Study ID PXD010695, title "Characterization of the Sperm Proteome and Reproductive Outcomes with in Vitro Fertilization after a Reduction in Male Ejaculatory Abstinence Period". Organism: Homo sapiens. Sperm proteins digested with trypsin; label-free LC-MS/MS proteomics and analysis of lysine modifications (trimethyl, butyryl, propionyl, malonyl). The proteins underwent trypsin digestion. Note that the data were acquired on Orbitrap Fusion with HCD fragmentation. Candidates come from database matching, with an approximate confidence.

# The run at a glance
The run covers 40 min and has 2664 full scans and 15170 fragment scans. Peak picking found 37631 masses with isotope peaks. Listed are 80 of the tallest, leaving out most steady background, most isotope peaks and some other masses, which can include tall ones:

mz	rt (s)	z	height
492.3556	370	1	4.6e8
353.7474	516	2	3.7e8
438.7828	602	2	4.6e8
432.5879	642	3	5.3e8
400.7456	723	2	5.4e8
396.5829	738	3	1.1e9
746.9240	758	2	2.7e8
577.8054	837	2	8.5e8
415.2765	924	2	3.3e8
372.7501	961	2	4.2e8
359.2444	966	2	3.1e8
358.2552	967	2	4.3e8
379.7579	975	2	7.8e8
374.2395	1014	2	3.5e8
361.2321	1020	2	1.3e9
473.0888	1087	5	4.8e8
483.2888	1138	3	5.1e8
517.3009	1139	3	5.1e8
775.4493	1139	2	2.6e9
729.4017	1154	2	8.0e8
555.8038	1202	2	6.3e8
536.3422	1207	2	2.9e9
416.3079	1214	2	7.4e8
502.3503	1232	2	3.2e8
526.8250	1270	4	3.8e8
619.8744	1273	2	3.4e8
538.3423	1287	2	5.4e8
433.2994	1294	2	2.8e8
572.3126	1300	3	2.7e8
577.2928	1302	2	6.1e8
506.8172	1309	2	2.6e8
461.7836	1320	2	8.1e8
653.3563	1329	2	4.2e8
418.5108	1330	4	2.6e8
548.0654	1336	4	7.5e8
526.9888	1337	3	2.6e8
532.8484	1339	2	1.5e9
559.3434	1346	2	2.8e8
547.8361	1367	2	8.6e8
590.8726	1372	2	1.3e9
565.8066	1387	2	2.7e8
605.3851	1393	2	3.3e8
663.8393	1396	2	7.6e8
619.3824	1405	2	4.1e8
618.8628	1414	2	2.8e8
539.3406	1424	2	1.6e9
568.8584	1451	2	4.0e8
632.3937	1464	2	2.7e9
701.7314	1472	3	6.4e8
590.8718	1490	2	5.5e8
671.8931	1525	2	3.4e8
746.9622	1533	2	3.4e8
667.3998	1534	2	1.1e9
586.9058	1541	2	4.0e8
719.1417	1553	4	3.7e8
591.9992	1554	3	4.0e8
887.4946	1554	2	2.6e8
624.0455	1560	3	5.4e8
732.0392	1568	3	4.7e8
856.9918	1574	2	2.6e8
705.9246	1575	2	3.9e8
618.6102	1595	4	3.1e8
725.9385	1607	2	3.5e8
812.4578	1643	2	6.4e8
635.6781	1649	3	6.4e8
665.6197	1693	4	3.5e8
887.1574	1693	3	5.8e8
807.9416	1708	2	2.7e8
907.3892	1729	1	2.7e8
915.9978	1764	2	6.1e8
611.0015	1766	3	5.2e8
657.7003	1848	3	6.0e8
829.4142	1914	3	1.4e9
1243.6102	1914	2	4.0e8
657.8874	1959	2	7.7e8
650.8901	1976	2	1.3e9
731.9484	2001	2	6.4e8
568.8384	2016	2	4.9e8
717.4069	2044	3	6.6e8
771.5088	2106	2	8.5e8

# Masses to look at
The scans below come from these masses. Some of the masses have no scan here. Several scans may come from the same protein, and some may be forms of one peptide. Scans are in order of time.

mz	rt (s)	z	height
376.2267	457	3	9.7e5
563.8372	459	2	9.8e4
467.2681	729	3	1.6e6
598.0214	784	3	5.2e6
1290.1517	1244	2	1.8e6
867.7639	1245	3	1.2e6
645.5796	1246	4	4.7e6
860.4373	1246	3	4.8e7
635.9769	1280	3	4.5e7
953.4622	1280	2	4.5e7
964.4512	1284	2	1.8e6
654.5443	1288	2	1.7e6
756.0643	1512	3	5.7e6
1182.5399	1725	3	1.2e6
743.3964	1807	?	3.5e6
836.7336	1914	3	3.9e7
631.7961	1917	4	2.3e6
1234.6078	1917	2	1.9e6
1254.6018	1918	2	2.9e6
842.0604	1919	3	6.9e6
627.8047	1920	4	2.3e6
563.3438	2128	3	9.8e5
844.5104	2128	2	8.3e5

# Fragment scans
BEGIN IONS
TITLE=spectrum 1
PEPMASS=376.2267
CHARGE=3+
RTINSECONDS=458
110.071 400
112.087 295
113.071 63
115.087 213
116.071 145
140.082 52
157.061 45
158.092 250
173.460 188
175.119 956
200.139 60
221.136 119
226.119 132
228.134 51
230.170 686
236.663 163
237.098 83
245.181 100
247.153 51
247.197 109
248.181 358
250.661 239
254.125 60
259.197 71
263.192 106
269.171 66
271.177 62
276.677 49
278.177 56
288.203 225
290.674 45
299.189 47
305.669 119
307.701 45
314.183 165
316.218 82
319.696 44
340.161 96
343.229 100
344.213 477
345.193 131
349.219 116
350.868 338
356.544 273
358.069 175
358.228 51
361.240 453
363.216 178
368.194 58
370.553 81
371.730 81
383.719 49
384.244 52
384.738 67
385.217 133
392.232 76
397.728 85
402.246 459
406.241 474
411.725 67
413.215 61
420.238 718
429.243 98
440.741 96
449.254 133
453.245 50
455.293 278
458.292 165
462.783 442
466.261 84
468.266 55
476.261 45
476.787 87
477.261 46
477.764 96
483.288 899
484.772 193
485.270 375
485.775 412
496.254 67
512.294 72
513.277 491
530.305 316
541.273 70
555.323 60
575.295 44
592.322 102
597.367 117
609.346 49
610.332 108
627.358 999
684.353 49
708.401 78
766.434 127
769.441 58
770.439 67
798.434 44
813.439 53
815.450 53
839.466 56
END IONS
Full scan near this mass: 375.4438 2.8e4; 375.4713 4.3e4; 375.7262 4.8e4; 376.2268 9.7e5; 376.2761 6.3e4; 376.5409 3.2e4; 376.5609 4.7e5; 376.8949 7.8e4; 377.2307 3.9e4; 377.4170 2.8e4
Fragment annotation: 175.119 (y1), 288.203 (y2), 402.246 (y3), 530.305 (y4), 627.358 (y5), 314.183 (y5^2), 392.232 (y6^2), 344.213 (b1), 250.661 (b2^2), 597.367 (b3), 299.189 (b3^2), 363.216 (b4^2), 839.466 (b5), 420.238 (b5^2), 158.092 (y1-NH3), 271.177 (y2-NH3), 385.217 (y3-NH3), 512.294 (y4-H2O), 513.277 (y4-NH3), 610.332 (y5-NH3), 305.669 (y5-NH3^2), 766.434 (y6-NH3), 383.719 (y6-NH3^2), 483.288 (b2-NH3), 290.674 (b3-NH3^2), 708.401 (b4-NH3), 411.725 (b5-NH3^2), 468.266 (b6-NH3^2), 316.218 (a1), 370.553 (p-NH3^3), 200.139 (internal NL-CO), 226.119 (internal PQ), 228.134 (internal NL), 340.161 (internal PQN), 453.245 (internal PQNL), 112.087 (imm. R-NH3), 230.170 (cleaved tag)
Proposed sequence: [TMT6plex]-NRPQNLR
Confidence in the match: confident
From: A-kinase anchor protein 4 (AKAP4, Q5JQC9)

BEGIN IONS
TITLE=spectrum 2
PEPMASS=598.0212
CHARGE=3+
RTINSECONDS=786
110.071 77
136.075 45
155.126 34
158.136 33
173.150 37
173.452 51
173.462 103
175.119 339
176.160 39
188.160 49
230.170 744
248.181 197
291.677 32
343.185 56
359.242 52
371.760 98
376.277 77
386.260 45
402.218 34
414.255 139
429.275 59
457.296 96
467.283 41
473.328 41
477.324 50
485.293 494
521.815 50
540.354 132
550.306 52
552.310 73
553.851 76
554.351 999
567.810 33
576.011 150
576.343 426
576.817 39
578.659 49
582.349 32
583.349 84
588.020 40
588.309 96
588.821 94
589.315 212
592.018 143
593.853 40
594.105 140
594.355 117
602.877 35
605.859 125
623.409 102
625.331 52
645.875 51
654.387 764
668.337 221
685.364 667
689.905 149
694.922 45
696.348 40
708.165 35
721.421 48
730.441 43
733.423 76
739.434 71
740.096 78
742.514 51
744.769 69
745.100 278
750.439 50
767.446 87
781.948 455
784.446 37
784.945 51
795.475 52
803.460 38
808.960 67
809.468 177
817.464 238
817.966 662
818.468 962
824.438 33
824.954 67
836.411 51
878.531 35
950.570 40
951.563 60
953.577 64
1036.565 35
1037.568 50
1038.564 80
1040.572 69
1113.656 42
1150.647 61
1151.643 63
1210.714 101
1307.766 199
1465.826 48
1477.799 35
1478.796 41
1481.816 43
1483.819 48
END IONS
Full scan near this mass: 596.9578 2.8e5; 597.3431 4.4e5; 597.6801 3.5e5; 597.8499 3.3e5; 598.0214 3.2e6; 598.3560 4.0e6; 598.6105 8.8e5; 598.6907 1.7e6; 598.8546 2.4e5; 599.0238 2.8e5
Fragment annotation: 175.119 (y1), 588.309 (y5), 685.364 (y6), 343.185 (y6^2), 521.815 (y7^2), 1113.656 (y8), 1210.714 (y9), 605.859 (y9^2), 1307.766 (y10), 654.387 (y10^2), 689.905 (y11^2), 1465.826 (y12), 733.423 (y12^2), 414.255 (b2), 485.293 (b3), 582.349 (b4), 750.439 (b6), 554.351 (b7^2), 602.877 (b8^2), 694.922 (b10^2), 809.468 (b12^2), 668.337 (y6-NH3), 645.875 (y10-NH3^2), 467.283 (b3-H2O), 386.260 (a2), 457.296 (a3), 592.018 (p-H2O^3), 623.409 (internal PPAK[TMT6plex]), 230.170 (cleaved tag)
Proposed sequence: [TMT6plex]-PSAPPAK[TMT6plex]PPSTQR
Confidence in the match: confident
From: A-kinase anchor protein 4 (AKAP4, Q5JQC9)

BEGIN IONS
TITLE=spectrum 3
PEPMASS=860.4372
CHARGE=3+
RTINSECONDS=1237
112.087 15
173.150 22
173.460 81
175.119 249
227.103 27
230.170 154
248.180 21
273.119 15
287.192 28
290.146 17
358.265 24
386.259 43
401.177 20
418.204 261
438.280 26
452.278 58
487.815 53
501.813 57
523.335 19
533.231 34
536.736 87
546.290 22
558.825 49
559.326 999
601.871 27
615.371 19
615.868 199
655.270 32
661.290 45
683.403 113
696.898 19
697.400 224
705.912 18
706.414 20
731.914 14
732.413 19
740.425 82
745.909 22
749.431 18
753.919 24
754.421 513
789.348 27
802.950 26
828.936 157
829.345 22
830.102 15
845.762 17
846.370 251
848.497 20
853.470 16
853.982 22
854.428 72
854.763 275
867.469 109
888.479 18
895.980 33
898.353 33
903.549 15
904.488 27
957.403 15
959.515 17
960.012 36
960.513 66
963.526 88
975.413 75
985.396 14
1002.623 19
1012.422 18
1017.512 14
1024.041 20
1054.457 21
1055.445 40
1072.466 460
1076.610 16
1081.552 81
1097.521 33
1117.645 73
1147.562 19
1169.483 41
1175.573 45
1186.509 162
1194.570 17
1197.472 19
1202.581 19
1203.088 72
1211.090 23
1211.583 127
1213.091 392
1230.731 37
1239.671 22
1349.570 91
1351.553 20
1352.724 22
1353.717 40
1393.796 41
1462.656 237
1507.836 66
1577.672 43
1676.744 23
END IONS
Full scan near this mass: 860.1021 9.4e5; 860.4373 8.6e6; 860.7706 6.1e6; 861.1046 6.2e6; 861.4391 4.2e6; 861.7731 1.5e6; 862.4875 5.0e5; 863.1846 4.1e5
Fragment annotation: 175.119 (y1), 290.146 (y2), 418.204 (y3), 533.231 (y4), 661.290 (y5), 789.348 (y6), 846.370 (y7), 975.413 (y8), 1072.466 (y9), 536.736 (y9^2), 1186.509 (y10), 1349.570 (y11), 1462.656 (y12), 1577.672 (y13), 1676.744 (y14), 1017.512 (y15^2), 1097.521 (y16^2), 287.192 (b1), 386.259 (b2), 546.290 (b3), 903.549 (b4), 452.278 (b4^2), 1002.623 (b5), 501.813 (b5^2), 1117.645 (b6), 559.326 (b6^2), 1230.731 (b7), 615.868 (b7^2), 1393.796 (b8), 697.400 (b8^2), 1507.836 (b9), 754.421 (b9^2), 802.950 (b10^2), 867.469 (b11^2), 895.980 (b12^2), 960.012 (b13^2), 1024.041 (b14^2), 1081.552 (b15^2), 1203.088 (b17^2), 273.119 (y2-NH3), 401.177 (y3-NH3), 829.345 (y7-NH3), 957.403 (y8-H2O), 1054.457 (y9-H2O), 1055.445 (y9-NH3), 1169.483 (y10-NH3), 745.909 (b9-NH3^2), 1194.570 (b17-NH3^2), 358.265 (a2), 854.428 (p-H2O^3), 854.763 (p-NH3^3), 227.103 (internal PE), 655.270 (internal PEGQQD), 112.087 (imm. R-NH3), 230.170 (cleaved tag), 960.513 (b13^2 iso1)
Proposed sequence: [TMT6plex]-GVC[Carbamidomethyl]K[TMT6plex]VDLYNPEGQQDQDR
Confidence in the match: confident
From: A-kinase anchor protein 4 (AKAP4, Q5JQC9)

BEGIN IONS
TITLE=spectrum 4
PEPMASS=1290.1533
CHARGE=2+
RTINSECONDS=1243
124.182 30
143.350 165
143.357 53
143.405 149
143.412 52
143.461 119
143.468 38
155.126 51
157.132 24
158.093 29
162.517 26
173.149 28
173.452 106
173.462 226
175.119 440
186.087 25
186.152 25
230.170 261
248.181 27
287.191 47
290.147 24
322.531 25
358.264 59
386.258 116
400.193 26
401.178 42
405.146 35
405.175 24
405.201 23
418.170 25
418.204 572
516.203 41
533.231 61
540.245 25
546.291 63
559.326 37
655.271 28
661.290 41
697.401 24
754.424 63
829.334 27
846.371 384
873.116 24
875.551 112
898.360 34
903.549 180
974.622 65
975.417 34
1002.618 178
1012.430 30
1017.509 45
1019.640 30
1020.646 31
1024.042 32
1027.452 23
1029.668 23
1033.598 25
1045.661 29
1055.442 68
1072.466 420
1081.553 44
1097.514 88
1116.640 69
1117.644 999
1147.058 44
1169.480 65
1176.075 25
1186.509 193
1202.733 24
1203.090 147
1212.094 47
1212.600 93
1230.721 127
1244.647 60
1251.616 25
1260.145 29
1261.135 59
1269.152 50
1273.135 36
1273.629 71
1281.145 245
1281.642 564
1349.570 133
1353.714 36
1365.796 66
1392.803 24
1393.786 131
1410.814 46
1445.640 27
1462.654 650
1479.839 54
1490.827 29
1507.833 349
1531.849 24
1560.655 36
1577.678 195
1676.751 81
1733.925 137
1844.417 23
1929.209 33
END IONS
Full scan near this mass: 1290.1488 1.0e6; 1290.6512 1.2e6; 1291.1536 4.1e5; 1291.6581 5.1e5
The same neutral mass as scan 3, in a different charge state and at about the same time. The peaks in common include that scan's y9, y10, y11, y12, y13, y14, y15^2 and y16^2.
Fragment annotation: 175.119 (y1), 290.147 (y2), 418.204 (y3), 533.231 (y4), 661.290 (y5), 846.371 (y7), 975.417 (y8), 1072.466 (y9), 1186.509 (y10), 1349.570 (y11), 1462.654 (y12), 1577.678 (y13), 1676.751 (y14), 1017.509 (y15^2), 1097.514 (y16^2), 1147.058 (y17^2), 287.191 (b1), 386.258 (b2), 546.291 (b3), 903.549 (b4), 1002.618 (b5), 1117.644 (b6), 1230.721 (b7), 1393.786 (b8), 1507.833 (b9), 754.424 (b9^2), 1733.925 (b11), 1024.042 (b14^2), 1081.553 (b15^2), 1203.090 (b17^2), 158.093 (y1-NH3), 400.193 (y3-H2O), 401.178 (y3-NH3), 516.203 (y4-NH3), 1055.442 (y9-NH3), 1169.480 (y10-NH3), 1445.640 (y12-NH3), 1560.655 (y13-NH3), 358.264 (a2), 875.551 (a4), 974.622 (a5), 1202.733 (a7), 1365.796 (a8), 1479.839 (a9), 1281.145 (p-H2O^2), 1281.642 (p-NH3^2), 186.087 (internal GQ), 540.245 (internal PEGQQ), 655.271 (internal PEGQQD), 230.170 (cleaved tag)
Proposed sequence: [TMT6plex]-GVC[Carbamidomethyl]K[TMT6plex]VDLYNPEGQQDQDR
Confidence in the match: confident
From: A-kinase anchor protein 4 (AKAP4, Q5JQC9)

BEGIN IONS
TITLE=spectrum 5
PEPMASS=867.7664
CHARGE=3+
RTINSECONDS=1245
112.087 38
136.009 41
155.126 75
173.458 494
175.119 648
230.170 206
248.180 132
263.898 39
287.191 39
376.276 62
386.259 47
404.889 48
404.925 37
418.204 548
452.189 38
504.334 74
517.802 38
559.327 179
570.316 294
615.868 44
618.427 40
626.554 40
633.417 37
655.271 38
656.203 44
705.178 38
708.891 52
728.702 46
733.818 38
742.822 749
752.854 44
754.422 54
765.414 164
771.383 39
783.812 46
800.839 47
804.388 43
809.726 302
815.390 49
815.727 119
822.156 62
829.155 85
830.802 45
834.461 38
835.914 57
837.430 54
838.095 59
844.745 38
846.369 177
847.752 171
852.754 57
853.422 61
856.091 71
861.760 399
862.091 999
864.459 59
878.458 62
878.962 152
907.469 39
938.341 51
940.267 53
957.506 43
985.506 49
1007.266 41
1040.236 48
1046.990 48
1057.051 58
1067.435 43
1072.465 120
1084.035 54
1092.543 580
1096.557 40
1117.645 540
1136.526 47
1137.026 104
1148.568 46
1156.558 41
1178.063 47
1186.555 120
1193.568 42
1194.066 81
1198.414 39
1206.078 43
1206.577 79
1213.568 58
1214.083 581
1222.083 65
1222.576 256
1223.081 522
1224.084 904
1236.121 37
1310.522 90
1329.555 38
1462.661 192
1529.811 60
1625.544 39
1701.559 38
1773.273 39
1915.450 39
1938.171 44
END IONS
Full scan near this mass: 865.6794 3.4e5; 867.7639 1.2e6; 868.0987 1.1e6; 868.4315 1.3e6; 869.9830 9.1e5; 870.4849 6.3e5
Fragment annotation: nothing assigned
Proposed sequence: none found

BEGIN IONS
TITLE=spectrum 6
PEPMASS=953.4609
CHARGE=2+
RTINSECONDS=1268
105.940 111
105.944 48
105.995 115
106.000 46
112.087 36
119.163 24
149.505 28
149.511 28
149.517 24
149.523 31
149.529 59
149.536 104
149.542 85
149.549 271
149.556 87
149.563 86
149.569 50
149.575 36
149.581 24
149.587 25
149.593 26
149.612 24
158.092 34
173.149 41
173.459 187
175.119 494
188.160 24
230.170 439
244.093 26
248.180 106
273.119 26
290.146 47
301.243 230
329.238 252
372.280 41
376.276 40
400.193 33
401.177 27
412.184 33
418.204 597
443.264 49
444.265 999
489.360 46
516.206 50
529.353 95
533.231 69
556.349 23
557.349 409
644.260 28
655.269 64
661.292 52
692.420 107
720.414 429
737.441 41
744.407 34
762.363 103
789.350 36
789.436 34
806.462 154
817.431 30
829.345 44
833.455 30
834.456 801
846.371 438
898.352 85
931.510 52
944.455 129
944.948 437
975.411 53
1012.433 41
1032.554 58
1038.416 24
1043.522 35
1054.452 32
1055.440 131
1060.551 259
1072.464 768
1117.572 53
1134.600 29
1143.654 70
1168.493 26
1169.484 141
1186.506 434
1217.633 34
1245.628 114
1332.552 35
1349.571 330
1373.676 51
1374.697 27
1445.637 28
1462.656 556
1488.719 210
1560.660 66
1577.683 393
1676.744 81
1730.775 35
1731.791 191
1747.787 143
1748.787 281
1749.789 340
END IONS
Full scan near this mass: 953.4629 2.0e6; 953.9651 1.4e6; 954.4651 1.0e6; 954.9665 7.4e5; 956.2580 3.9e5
Relative to scan 3, the neutral mass is about 673.38 Da lighter. The peaks in common include scan 3's y6, y7, y8, y9, y10, y11, y12 and y13. Moved by the same mass: that scan's b5 to 329.238 (b1 here), b6 to 444.265 (b2 here), b7 to 557.349 (b3 here), b8 to 720.414 (b4 here), b9 to 834.456 (b5 here).
Fragment annotation: 175.119 (y1), 290.146 (y2), 418.204 (y3), 533.231 (y4), 661.292 (y5), 789.350 (y6), 846.371 (y7), 975.411 (y8), 1072.464 (y9), 1186.506 (y10), 1349.571 (y11), 1462.656 (y12), 1577.683 (y13), 329.238 (b1), 444.265 (b2), 557.349 (b3), 720.414 (b4), 834.456 (b5), 931.510 (b6), 1060.551 (b7), 1117.572 (b8), 1245.628 (b9), 1488.719 (b11), 1731.791 (b13), 158.092 (y1-NH3), 273.119 (y2-NH3), 400.193 (y3-H2O), 401.177 (y3-NH3), 516.206 (y4-NH3), 644.260 (y5-NH3), 829.345 (y7-NH3), 1054.452 (y9-H2O), 1055.440 (y9-NH3), 1168.493 (y10-H2O), 1169.484 (y10-NH3), 1332.552 (y11-NH3), 1445.637 (y12-NH3), 1560.660 (y13-NH3), 817.431 (b5-NH3), 1043.522 (b7-NH3), 301.243 (a1), 529.353 (a3), 692.420 (a4), 806.462 (a5), 1032.554 (a7), 1217.633 (a9), 944.455 (p-H2O^2), 944.948 (p-NH3^2), 244.093 (internal QD), 412.184 (internal PEGQ), 655.269 (internal PEGQQD), 112.087 (imm. R-NH3), 230.170 (cleaved tag)
Proposed sequence: [TMT6plex]-VDLYNPEGQQDQDR
Confidence in the match: confident
From: A-kinase anchor protein 4 (AKAP4, Q5JQC9)

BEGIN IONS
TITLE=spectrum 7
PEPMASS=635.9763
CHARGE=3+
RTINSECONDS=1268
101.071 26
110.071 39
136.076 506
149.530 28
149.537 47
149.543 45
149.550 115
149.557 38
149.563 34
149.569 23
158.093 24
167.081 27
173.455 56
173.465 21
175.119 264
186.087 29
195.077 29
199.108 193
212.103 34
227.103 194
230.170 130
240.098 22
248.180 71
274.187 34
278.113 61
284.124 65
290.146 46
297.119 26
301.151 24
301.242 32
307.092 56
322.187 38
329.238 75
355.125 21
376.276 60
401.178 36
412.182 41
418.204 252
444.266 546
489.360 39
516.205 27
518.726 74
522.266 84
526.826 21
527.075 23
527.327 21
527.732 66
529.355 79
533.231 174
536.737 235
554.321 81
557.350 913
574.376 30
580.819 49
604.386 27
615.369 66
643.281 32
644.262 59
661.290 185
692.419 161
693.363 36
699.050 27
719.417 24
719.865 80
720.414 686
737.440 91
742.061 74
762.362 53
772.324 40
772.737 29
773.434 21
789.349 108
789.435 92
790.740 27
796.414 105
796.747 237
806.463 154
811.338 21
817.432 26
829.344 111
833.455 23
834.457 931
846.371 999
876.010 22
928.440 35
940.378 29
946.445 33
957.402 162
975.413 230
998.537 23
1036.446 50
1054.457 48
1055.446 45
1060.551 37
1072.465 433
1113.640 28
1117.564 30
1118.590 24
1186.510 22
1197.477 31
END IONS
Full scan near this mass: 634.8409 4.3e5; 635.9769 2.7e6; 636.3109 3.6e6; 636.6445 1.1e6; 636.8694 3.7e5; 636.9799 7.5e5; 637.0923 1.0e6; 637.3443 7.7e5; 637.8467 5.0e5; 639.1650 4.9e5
The same neutral mass as scan 6, in a different charge state and at about the same time. The peaks in common include that scan's y3, y4, y5, y6, y7, y8, y9 and y10.
Fragment annotation: 175.119 (y1), 290.146 (y2), 418.204 (y3), 533.231 (y4), 661.290 (y5), 789.349 (y6), 846.371 (y7), 975.413 (y8), 1072.465 (y9), 536.737 (y9^2), 1186.510 (y10), 329.238 (b1), 444.266 (b2), 557.350 (b3), 720.414 (b4), 834.457 (b5), 1060.551 (b7), 1117.564 (b8), 158.093 (y1-NH3), 401.178 (y3-NH3), 516.205 (y4-NH3), 643.281 (y5-H2O), 644.262 (y5-NH3), 772.324 (y6-NH3), 829.344 (y7-NH3), 957.402 (y8-H2O), 1054.457 (y9-H2O), 1055.446 (y9-NH3), 527.732 (y9-H2O^2), 817.432 (b5-NH3), 301.242 (a1), 529.355 (a3), 692.419 (a4), 806.463 (a5), 186.087 (internal GQ), 199.108 (internal PE-CO), 212.103 (internal NP), 227.103 (internal PE), 278.113 (internal YN), 284.124 (internal PEG), 412.182 (internal PEGQ), 101.071 (imm. Q), 136.076 (imm. Y), 230.170 (cleaved tag)
Proposed sequence: [TMT6plex]-VDLYNPEGQQDQDR
Confidence in the match: confident
From: A-kinase anchor protein 4 (AKAP4, Q5JQC9)

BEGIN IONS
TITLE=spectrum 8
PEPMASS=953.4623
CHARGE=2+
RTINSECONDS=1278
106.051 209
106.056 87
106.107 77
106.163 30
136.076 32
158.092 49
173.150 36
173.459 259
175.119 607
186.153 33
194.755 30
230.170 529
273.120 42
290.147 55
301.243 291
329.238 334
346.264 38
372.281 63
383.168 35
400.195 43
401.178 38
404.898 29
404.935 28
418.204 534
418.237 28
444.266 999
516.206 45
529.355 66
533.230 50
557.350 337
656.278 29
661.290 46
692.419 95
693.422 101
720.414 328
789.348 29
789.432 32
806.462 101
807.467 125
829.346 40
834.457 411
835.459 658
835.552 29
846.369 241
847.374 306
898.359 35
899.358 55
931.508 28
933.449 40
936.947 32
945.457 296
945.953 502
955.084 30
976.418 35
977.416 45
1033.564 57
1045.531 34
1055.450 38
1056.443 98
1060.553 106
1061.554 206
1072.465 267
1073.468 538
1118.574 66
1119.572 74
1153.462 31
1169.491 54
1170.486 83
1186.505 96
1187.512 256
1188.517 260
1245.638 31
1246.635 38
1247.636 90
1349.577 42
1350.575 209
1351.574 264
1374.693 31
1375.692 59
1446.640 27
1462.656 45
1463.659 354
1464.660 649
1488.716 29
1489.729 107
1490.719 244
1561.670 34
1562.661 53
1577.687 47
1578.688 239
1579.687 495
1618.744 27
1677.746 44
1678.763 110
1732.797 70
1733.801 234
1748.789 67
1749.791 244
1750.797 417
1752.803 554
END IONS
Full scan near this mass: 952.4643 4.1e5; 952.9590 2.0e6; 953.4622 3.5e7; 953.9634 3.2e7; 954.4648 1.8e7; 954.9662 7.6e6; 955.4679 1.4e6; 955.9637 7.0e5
Same precursor as scan 6 and at about the same time. Recurring here: that scan's y5, y6, y7, y9, y10, y11, y12 and y13.
Fragment annotation: 175.119 (y1), 290.147 (y2), 418.204 (y3), 533.230 (y4), 661.290 (y5), 789.348 (y6), 846.369 (y7), 1072.465 (y9), 1186.505 (y10), 1349.577 (y11), 1462.656 (y12), 1577.687 (y13), 329.238 (b1), 444.266 (b2), 557.350 (b3), 720.414 (b4), 834.457 (b5), 931.508 (b6), 1060.553 (b7), 1245.638 (b9), 1488.716 (b11), 158.092 (y1-NH3), 273.120 (y2-NH3), 400.195 (y3-H2O), 401.178 (y3-NH3), 516.206 (y4-NH3), 829.346 (y7-NH3), 1169.491 (y10-NH3), 301.243 (a1), 529.355 (a3), 692.419 (a4), 806.462 (a5), 136.076 (imm. Y), 230.170 (cleaved tag), 1246.635 (b9 iso1)
Proposed sequence: [TMT6plex]-VDLYNPEGQQDQDR
Confidence in the match: confident
From: A-kinase anchor protein 4 (AKAP4, Q5JQC9)

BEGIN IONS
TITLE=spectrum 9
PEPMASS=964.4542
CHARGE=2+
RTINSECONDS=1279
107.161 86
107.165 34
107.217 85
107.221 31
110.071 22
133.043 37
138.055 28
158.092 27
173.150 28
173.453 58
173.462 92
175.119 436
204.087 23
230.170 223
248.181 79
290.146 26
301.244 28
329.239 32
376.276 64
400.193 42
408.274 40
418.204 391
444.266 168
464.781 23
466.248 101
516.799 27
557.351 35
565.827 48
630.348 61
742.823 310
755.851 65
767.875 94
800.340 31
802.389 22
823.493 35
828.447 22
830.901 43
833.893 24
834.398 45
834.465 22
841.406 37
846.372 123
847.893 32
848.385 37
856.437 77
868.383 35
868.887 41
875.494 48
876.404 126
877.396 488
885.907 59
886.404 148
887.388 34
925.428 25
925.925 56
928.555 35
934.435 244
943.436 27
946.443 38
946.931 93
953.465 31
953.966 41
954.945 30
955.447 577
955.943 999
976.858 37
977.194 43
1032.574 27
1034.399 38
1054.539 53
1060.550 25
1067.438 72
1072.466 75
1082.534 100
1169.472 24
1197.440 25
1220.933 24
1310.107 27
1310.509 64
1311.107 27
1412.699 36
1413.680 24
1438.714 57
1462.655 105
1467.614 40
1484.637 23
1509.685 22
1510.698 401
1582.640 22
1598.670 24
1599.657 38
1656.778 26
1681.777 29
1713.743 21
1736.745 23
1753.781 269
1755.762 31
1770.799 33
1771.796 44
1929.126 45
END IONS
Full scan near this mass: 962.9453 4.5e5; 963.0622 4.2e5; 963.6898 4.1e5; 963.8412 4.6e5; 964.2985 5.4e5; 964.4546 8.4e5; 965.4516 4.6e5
Fragment annotation: nothing assigned
Proposed sequence: unassigned

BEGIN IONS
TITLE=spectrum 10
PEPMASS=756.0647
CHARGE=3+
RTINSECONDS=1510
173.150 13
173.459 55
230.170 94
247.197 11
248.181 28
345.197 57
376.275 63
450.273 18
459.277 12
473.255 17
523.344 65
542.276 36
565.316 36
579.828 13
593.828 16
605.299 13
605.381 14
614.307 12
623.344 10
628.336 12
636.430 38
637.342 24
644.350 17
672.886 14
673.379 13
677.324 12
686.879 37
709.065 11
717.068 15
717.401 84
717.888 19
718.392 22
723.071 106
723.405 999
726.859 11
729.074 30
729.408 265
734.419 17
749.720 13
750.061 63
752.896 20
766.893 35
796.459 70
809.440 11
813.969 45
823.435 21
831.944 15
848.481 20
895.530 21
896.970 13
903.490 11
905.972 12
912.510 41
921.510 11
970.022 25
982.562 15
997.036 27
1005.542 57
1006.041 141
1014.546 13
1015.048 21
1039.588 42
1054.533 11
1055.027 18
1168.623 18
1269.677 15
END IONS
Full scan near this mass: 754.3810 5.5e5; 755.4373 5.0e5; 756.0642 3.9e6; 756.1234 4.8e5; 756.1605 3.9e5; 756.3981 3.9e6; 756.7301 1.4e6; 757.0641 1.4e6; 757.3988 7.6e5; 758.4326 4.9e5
Fragment annotation: 376.275 (y1), 523.344 (y2), 636.430 (y3), 796.459 (y4), 895.530 (y5), 982.562 (y6), 1039.588 (y7), 1168.623 (y8), 1269.677 (y9), 813.969 (y10^2), 345.197 (b1), 473.255 (b2), 614.307 (b6^2), 848.481 (y11-H3PO4^2), 912.510 (y12-H3PO4^2), 542.276 (b3-H3PO4), 450.273 (b4-H3PO4^2), 565.316 (b6-H3PO4^2), 605.299 (b6-H2O^2), 593.828 (b7-H3PO4^2), 637.342 (b8-H3PO4^2), 677.324 (b8-H2O^2), 686.879 (b9-H3PO4^2), 726.859 (b9-H2O^2), 766.893 (b10-H3PO4^2), 823.435 (b11-H3PO4^2), 896.970 (b12-H3PO4^2), 723.405 (p-H3PO4^3), 750.061 (p-H2O^3), 230.170 (cleaved tag)
Proposed sequence: [TMT6plex]-DQS[Phospho]K[TMT6plex]TEGSVC[Carbamidomethyl]LFK[TMT6plex]
Confidence in the match: confident
From: A-kinase anchor protein 4 (AKAP4, Q5JQC9)

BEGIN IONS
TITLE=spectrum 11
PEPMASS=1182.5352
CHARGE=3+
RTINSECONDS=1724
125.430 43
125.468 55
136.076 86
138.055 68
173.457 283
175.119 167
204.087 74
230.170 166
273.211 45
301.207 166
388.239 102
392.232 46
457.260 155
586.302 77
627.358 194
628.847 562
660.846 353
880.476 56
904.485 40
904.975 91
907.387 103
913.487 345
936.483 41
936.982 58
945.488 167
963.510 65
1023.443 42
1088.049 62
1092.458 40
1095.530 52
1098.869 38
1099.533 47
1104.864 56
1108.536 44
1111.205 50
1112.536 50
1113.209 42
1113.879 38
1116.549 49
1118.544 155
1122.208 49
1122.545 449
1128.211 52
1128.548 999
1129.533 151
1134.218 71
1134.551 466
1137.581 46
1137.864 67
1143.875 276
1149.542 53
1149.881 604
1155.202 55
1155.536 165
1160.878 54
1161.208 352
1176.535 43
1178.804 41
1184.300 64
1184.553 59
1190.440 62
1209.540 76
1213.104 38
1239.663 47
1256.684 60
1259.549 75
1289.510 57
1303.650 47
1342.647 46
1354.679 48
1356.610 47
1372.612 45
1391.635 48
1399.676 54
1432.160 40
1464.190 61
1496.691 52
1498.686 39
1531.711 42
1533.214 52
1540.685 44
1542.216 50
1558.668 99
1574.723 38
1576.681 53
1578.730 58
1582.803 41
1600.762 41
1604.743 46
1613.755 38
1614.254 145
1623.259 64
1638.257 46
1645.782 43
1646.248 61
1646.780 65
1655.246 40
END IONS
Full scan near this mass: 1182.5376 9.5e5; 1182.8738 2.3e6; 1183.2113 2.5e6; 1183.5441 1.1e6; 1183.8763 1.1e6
Against scan 1, the neutral mass is about 2418.93 Da heavier. Recurring here: that scan's y1, y5 and y6^2.
Fragment annotation: 175.119 (y1), 627.358 (y5), 392.232 (y6^2), 660.846 (y10^2), 945.488 (y15^2), 1213.104 (y20^2), 301.207 (b1), 388.239 (b2), 880.476 (y7-NH3), 1256.684 (y10-CH4SO), 1303.650 (y10-NH3), 628.847 (y10-CH4SO^2), 913.487 (y15-CH4SO^2), 936.483 (y15-H2O^2), 936.982 (y15-NH3^2), 457.260 (b3-H3PO4), 586.302 (b4-H3PO4), 1023.443 (b7-H3PO4), 1190.440 (b8-H2O), 1209.540 (b9-H3PO4), 1289.510 (b9-H2O), 1372.612 (b10-H3PO4), 1558.668 (b12-H3PO4), 273.211 (a1), 1149.881 (p-H3PO4^3), 1161.208 (p-CH4SO^3), 1176.535 (p-H2O^3), 136.076 (imm. Y), 230.170 (cleaved tag)
Proposed sequence: [TMT6plex]-ASS[Phospho]ENC[Carbamidomethyl]YSVYADQVNIDYLM[Oxidation]NRPQNLR
Confidence in the match: probable
From: A-kinase anchor protein 4 (AKAP4, Q5JQC9)

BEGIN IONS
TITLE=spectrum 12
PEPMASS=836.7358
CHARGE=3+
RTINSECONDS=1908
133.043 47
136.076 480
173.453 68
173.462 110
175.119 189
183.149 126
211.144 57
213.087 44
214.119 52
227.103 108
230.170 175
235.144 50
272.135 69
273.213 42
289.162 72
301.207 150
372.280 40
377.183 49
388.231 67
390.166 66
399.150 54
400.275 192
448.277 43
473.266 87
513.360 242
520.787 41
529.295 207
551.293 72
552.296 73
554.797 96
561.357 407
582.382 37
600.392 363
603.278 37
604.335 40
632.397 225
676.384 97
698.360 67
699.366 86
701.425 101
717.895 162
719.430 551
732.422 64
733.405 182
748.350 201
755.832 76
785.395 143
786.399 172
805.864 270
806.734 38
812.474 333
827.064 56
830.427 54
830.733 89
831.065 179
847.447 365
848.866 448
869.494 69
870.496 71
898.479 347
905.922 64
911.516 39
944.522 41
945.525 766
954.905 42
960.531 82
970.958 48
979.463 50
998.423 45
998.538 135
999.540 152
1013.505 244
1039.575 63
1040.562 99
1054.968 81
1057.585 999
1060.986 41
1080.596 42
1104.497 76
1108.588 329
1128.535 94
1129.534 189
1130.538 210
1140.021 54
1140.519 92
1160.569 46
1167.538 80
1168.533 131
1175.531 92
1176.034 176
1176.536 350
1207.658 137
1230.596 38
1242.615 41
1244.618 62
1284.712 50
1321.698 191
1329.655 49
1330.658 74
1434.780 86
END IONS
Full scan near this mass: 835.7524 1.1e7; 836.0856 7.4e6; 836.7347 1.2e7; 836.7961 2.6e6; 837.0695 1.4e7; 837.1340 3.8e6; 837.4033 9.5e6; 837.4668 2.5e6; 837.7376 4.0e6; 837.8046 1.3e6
Fragment annotation: nothing assigned
Proposed sequence: no reliable match

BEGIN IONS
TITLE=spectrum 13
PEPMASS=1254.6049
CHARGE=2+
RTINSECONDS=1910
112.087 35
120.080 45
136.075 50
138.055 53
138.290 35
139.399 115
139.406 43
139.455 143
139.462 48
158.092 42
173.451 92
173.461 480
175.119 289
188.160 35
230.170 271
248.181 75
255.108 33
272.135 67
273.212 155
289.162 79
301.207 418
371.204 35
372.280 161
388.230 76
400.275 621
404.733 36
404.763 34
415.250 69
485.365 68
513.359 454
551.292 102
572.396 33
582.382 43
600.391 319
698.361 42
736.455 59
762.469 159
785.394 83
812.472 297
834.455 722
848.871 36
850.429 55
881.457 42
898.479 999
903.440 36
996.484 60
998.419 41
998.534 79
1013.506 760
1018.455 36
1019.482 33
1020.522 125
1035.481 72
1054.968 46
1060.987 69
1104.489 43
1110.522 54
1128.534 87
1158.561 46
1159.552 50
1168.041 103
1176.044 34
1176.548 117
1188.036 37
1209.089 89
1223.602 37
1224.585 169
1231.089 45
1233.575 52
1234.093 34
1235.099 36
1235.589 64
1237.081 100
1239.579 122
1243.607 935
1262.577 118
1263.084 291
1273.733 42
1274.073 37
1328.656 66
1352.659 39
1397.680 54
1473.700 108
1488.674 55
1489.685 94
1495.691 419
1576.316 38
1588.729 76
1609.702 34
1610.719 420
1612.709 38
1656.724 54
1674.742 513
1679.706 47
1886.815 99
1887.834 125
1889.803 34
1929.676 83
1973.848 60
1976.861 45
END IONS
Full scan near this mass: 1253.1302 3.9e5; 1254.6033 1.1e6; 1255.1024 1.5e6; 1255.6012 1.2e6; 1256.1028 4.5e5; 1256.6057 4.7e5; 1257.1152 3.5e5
Fragment annotation: 175.119 (y1), 289.162 (y2), 388.230 (y3), 551.292 (y4), 698.361 (y5), 785.394 (y6), 898.479 (y7), 1013.506 (y8), 1128.534 (y9), 1328.656 (y11), 1488.674 (y12), 1674.742 (y14), 998.419 (y17^2), 1054.968 (y18^2), 1104.489 (y19^2), 301.207 (b1), 400.275 (b2), 513.359 (b3), 600.391 (b4), 834.455 (b6), 1020.522 (b8), 1495.691 (b12), 1610.719 (b13), 158.092 (y1-NH3), 272.135 (y2-NH3), 371.204 (y3-NH3), 881.457 (y7-NH3), 996.484 (y8-NH3), 1110.522 (y9-H2O), 1223.602 (y10-H2O), 1224.585 (y10-NH3), 1656.724 (y14-H2O), 582.382 (b4-H2O), 273.212 (a1), 372.280 (a2), 485.365 (a3), 572.396 (a4), 112.087 (imm. R-NH3), 120.080 (imm. F), 136.075 (imm. Y), 230.170 (cleaved tag), 1489.685 (y12 iso1)
Proposed sequence: [TMT6plex]-AVISPDGEC[Carbamidomethyl]SIDDLSFYVNR plus a sodium ion in place of a proton (+21.982 Da), site not determined
Confidence in the match: probable
From: A-kinase anchor protein 4 (AKAP4, Q5JQC9)

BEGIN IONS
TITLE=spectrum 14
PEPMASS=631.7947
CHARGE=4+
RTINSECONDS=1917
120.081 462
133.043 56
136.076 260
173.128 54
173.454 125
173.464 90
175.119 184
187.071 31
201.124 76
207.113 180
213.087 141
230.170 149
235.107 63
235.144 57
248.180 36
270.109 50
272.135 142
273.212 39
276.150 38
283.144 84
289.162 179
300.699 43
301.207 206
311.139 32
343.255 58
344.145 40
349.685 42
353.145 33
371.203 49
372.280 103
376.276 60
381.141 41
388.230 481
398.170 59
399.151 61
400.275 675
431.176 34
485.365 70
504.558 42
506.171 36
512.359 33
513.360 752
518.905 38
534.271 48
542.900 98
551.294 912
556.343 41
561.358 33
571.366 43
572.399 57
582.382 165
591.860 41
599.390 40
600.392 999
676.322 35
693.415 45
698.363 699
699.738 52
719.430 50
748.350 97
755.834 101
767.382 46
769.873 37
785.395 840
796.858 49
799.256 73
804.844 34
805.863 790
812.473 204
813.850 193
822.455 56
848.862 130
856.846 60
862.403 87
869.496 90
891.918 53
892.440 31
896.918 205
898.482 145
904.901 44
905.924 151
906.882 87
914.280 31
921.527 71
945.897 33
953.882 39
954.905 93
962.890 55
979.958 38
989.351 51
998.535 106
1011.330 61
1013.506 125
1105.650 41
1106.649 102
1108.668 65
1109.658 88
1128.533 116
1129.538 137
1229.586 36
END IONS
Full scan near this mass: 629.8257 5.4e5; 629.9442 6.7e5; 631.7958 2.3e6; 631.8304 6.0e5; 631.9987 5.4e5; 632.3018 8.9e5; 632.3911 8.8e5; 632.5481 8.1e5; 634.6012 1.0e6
Against scan 13, the neutral mass is about 15.95 Da heavier. Shared peaks include scan 13's y2, y3, y4, y5, y6, y7, y8 and y9.
Fragment annotation: 175.119 (y1), 289.162 (y2), 388.230 (y3), 551.294 (y4), 276.150 (y4^2), 698.363 (y5), 349.685 (y5^2), 785.395 (y6), 898.482 (y7), 1013.506 (y8), 1128.533 (y9), 856.846 (y14^2), 962.890 (y16^2), 301.207 (b1), 400.275 (b2), 513.360 (b3), 600.392 (b4), 812.473 (b6), 869.496 (b7), 272.135 (y2-NH3), 371.203 (y3-NH3), 534.271 (y4-NH3), 767.382 (y6-H2O), 953.882 (y16-H2O^2), 582.382 (b4-H2O), 273.212 (a1), 372.280 (a2), 485.365 (a3), 572.399 (a4), 173.128 (internal IS-CO), 201.124 (internal IS), 207.113 (internal SF-CO), 213.087 (internal PD), 235.107 (internal SF), 270.109 (internal PDG), 283.144 (internal FY-CO), 311.139 (internal FY), 344.145 (internal IDD), 398.170 (internal SFY), 431.176 (internal SIDD), 120.081 (imm. F), 133.043 (imm. C(cam)), 136.076 (imm. Y), 230.170 (cleaved tag), 1129.538 (y9 iso1)
Proposed sequence: [TMT6plex]-AVISPDGEC[Carbamidomethyl]SIDDLSFYVNR with a calcium ion in place of two protons (+37.947 Da) (unlocalised)
Confidence in the match: probable
From: A-kinase anchor protein 4 (AKAP4, Q5JQC9)

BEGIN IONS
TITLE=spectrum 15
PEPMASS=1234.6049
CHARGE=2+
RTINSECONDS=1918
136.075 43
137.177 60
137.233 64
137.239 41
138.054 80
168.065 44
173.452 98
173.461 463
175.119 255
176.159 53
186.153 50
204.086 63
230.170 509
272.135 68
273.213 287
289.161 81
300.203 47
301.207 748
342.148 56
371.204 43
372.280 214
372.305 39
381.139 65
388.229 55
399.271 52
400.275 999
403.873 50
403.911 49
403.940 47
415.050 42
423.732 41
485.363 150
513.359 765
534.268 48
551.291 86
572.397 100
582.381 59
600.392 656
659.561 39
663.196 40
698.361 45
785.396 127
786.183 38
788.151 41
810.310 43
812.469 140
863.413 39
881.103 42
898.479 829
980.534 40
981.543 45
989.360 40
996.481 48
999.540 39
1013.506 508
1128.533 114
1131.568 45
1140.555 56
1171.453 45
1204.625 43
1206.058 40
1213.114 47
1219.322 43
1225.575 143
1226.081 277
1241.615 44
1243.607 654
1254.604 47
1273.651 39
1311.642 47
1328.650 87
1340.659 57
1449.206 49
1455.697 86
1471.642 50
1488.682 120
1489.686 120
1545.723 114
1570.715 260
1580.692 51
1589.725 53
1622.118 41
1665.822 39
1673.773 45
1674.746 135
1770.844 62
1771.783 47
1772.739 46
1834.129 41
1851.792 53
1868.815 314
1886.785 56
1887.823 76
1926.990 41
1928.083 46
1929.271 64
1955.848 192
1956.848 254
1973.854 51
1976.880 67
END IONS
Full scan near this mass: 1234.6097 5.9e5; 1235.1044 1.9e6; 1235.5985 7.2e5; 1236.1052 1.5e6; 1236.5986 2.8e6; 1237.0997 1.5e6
Fragment annotation: 175.119 (y1), 289.161 (y2), 388.229 (y3), 551.291 (y4), 698.361 (y5), 785.396 (y6), 898.479 (y7), 1013.506 (y8), 1128.533 (y9), 1241.615 (y10), 1328.650 (y11), 1488.682 (y12), 1868.815 (y16), 1955.848 (y17), 301.207 (b1), 400.275 (b2), 513.359 (b3), 600.392 (b4), 812.469 (b6), 980.534 (b8), 1140.555 (b9), 1340.659 (b11), 1455.697 (b12), 1570.715 (b13), 1770.844 (b15), 272.135 (y2-NH3), 371.204 (y3-NH3), 534.268 (y4-NH3), 996.481 (y8-NH3), 1471.642 (y12-NH3), 1851.792 (y16-NH3), 582.381 (b4-H2O), 273.213 (a1), 372.280 (a2), 485.363 (a3), 572.397 (a4), 1226.081 (p-NH3^2), 381.139 (internal PDGE[Dehydrated]), 136.075 (imm. Y), 230.170 (cleaved tag), 981.543 (b8 iso1), 1489.686 (y12 iso1), 1956.848 (y17 iso1)
Proposed sequence: [TMT6plex]-AVISPDGE[Dehydrated]C[Carbamidomethyl]SIDDLSFYVNR
Confidence in the match: possible
Close rivals: [TMT6plex]-AVISPD[Dehydrated]GEC[Carbamidomethyl]SIDDLSFYVNR, possible
These differ only in where the modification sits.
From: A-kinase anchor protein 4 (AKAP4, Q5JQC9)

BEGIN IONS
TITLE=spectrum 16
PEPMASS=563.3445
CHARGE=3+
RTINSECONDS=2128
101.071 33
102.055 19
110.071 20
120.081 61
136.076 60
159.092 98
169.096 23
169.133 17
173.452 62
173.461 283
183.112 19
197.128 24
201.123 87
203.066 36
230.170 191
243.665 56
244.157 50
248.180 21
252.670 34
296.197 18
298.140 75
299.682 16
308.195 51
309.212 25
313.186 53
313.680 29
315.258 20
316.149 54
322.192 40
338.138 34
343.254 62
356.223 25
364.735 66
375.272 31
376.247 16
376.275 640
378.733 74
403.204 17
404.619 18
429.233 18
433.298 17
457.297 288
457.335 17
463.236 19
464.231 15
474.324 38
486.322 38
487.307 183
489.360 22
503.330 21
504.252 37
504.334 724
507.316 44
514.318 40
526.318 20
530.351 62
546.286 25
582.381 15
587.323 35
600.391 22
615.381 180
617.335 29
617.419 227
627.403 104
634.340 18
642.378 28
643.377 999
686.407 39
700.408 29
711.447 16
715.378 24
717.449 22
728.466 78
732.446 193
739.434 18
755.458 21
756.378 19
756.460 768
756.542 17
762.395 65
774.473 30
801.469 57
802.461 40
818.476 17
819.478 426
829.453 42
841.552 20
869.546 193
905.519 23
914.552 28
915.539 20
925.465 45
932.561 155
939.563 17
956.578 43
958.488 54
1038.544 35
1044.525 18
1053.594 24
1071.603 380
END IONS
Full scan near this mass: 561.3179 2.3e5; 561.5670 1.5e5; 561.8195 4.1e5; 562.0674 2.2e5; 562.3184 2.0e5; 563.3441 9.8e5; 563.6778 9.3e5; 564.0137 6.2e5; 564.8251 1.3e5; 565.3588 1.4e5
Fragment annotation: 376.275 (y1), 504.334 (y2), 252.670 (y2^2), 617.419 (y3), 309.212 (y3^2), 732.446 (y4), 819.478 (y5), 932.561 (y6), 343.254 (b1), 457.297 (b2), 643.377 (b3), 756.460 (b4), 869.546 (b5), 956.578 (b6), 1071.603 (b7), 486.322 (y2-H2O), 487.307 (y2-NH3), 244.157 (y2-NH3^2), 600.391 (y3-NH3), 801.469 (y5-H2O), 914.552 (y6-H2O), 915.539 (y6-NH3), 514.318 (y7-H2O^2), 739.434 (b4-NH3), 1053.594 (b7-H2O), 315.258 (a1), 615.381 (a3), 728.466 (a4), 841.552 (a5), 183.112 (internal LS-H2O), 201.123 (internal LS), 203.066 (internal SD), 298.140 (internal LSD-H2O), 316.149 (internal LSD), 429.233 (internal LLSD), 101.071 (imm. Q), 159.092 (imm. W), 230.170 (cleaved tag)
Proposed sequence: [TMT6plex]-LNWLLSDLQK[TMT6plex]
Confidence in the match: confident
From: A-kinase anchor protein 4 (AKAP4, Q5JQC9)

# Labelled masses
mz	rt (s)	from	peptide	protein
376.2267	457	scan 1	[TMT6plex]-NRPQNLR	AKAP4
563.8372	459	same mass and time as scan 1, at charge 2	[TMT6plex]-NRPQNLR	AKAP4
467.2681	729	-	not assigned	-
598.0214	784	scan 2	[TMT6plex]-PSAPPAK[TMT6plex]PPSTQR	AKAP4
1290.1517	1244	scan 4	[TMT6plex]-GVC[Carbamidomethyl]K[TMT6plex]VDLYNPEGQQDQDR	AKAP4
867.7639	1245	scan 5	not assigned	-
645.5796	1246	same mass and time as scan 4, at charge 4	[TMT6plex]-GVC[Carbamidomethyl]K[TMT6plex]VDLYNPEGQQDQDR	AKAP4
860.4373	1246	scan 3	[TMT6plex]-GVC[Carbamidomethyl]K[TMT6plex]VDLYNPEGQQDQDR	AKAP4
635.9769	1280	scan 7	[TMT6plex]-VDLYNPEGQQDQDR	AKAP4
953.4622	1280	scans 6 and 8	[TMT6plex]-VDLYNPEGQQDQDR	AKAP4
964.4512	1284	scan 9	not assigned	-
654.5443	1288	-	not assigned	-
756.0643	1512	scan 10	[TMT6plex]-DQS[Phospho]K[TMT6plex]TEGSVC[Carbamidomethyl]LFK[TMT6plex]	AKAP4
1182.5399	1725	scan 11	[TMT6plex]-ASS[Phospho]ENC[Carbamidomethyl]YSVYADQVNIDYLM[Oxidation]NRPQNLR	AKAP4
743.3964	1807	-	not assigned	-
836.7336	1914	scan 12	not assigned	-
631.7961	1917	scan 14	[TMT6plex]-AVISPDGEC[Carbamidomethyl]SIDDLSFYVNR + a calcium ion in place of two protons (+37.947 Da) (site open)	AKAP4
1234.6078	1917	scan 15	[TMT6plex]-AVISPDGE[Dehydrated]C[Carbamidomethyl]SIDDLSFYVNR (site uncertain)	AKAP4
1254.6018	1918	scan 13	[TMT6plex]-AVISPDGEC[Carbamidomethyl]SIDDLSFYVNR with a sodium ion in place of a proton (+21.982 Da) (unlocalised)	AKAP4
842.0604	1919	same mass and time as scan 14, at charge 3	[TMT6plex]-AVISPDGEC[Carbamidomethyl]SIDDLSFYVNR plus a calcium ion in place of two protons (+37.947 Da), site not determined	AKAP4
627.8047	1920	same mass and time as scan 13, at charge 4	[TMT6plex]-AVISPDGEC[Carbamidomethyl]SIDDLSFYVNR, carrying a sodium ion in place of a proton (+21.982 Da) at an undetermined site	AKAP4
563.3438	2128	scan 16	[TMT6plex]-LNWLLSDLQK[TMT6plex]	AKAP4
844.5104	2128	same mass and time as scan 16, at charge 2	[TMT6plex]-LNWLLSDLQK[TMT6plex]	AKAP4

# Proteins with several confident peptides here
- Scans 1, 2, 3, 4, 6, 7, 8, 10, 11, 13, 14, 15 and 16: 8 peptides of A-kinase anchor protein 4 (AKAP4, Q5JQC9). These scans cover residues 22-39, 89-101, 111-120, 150-176 and 191-223 of its 854 residues.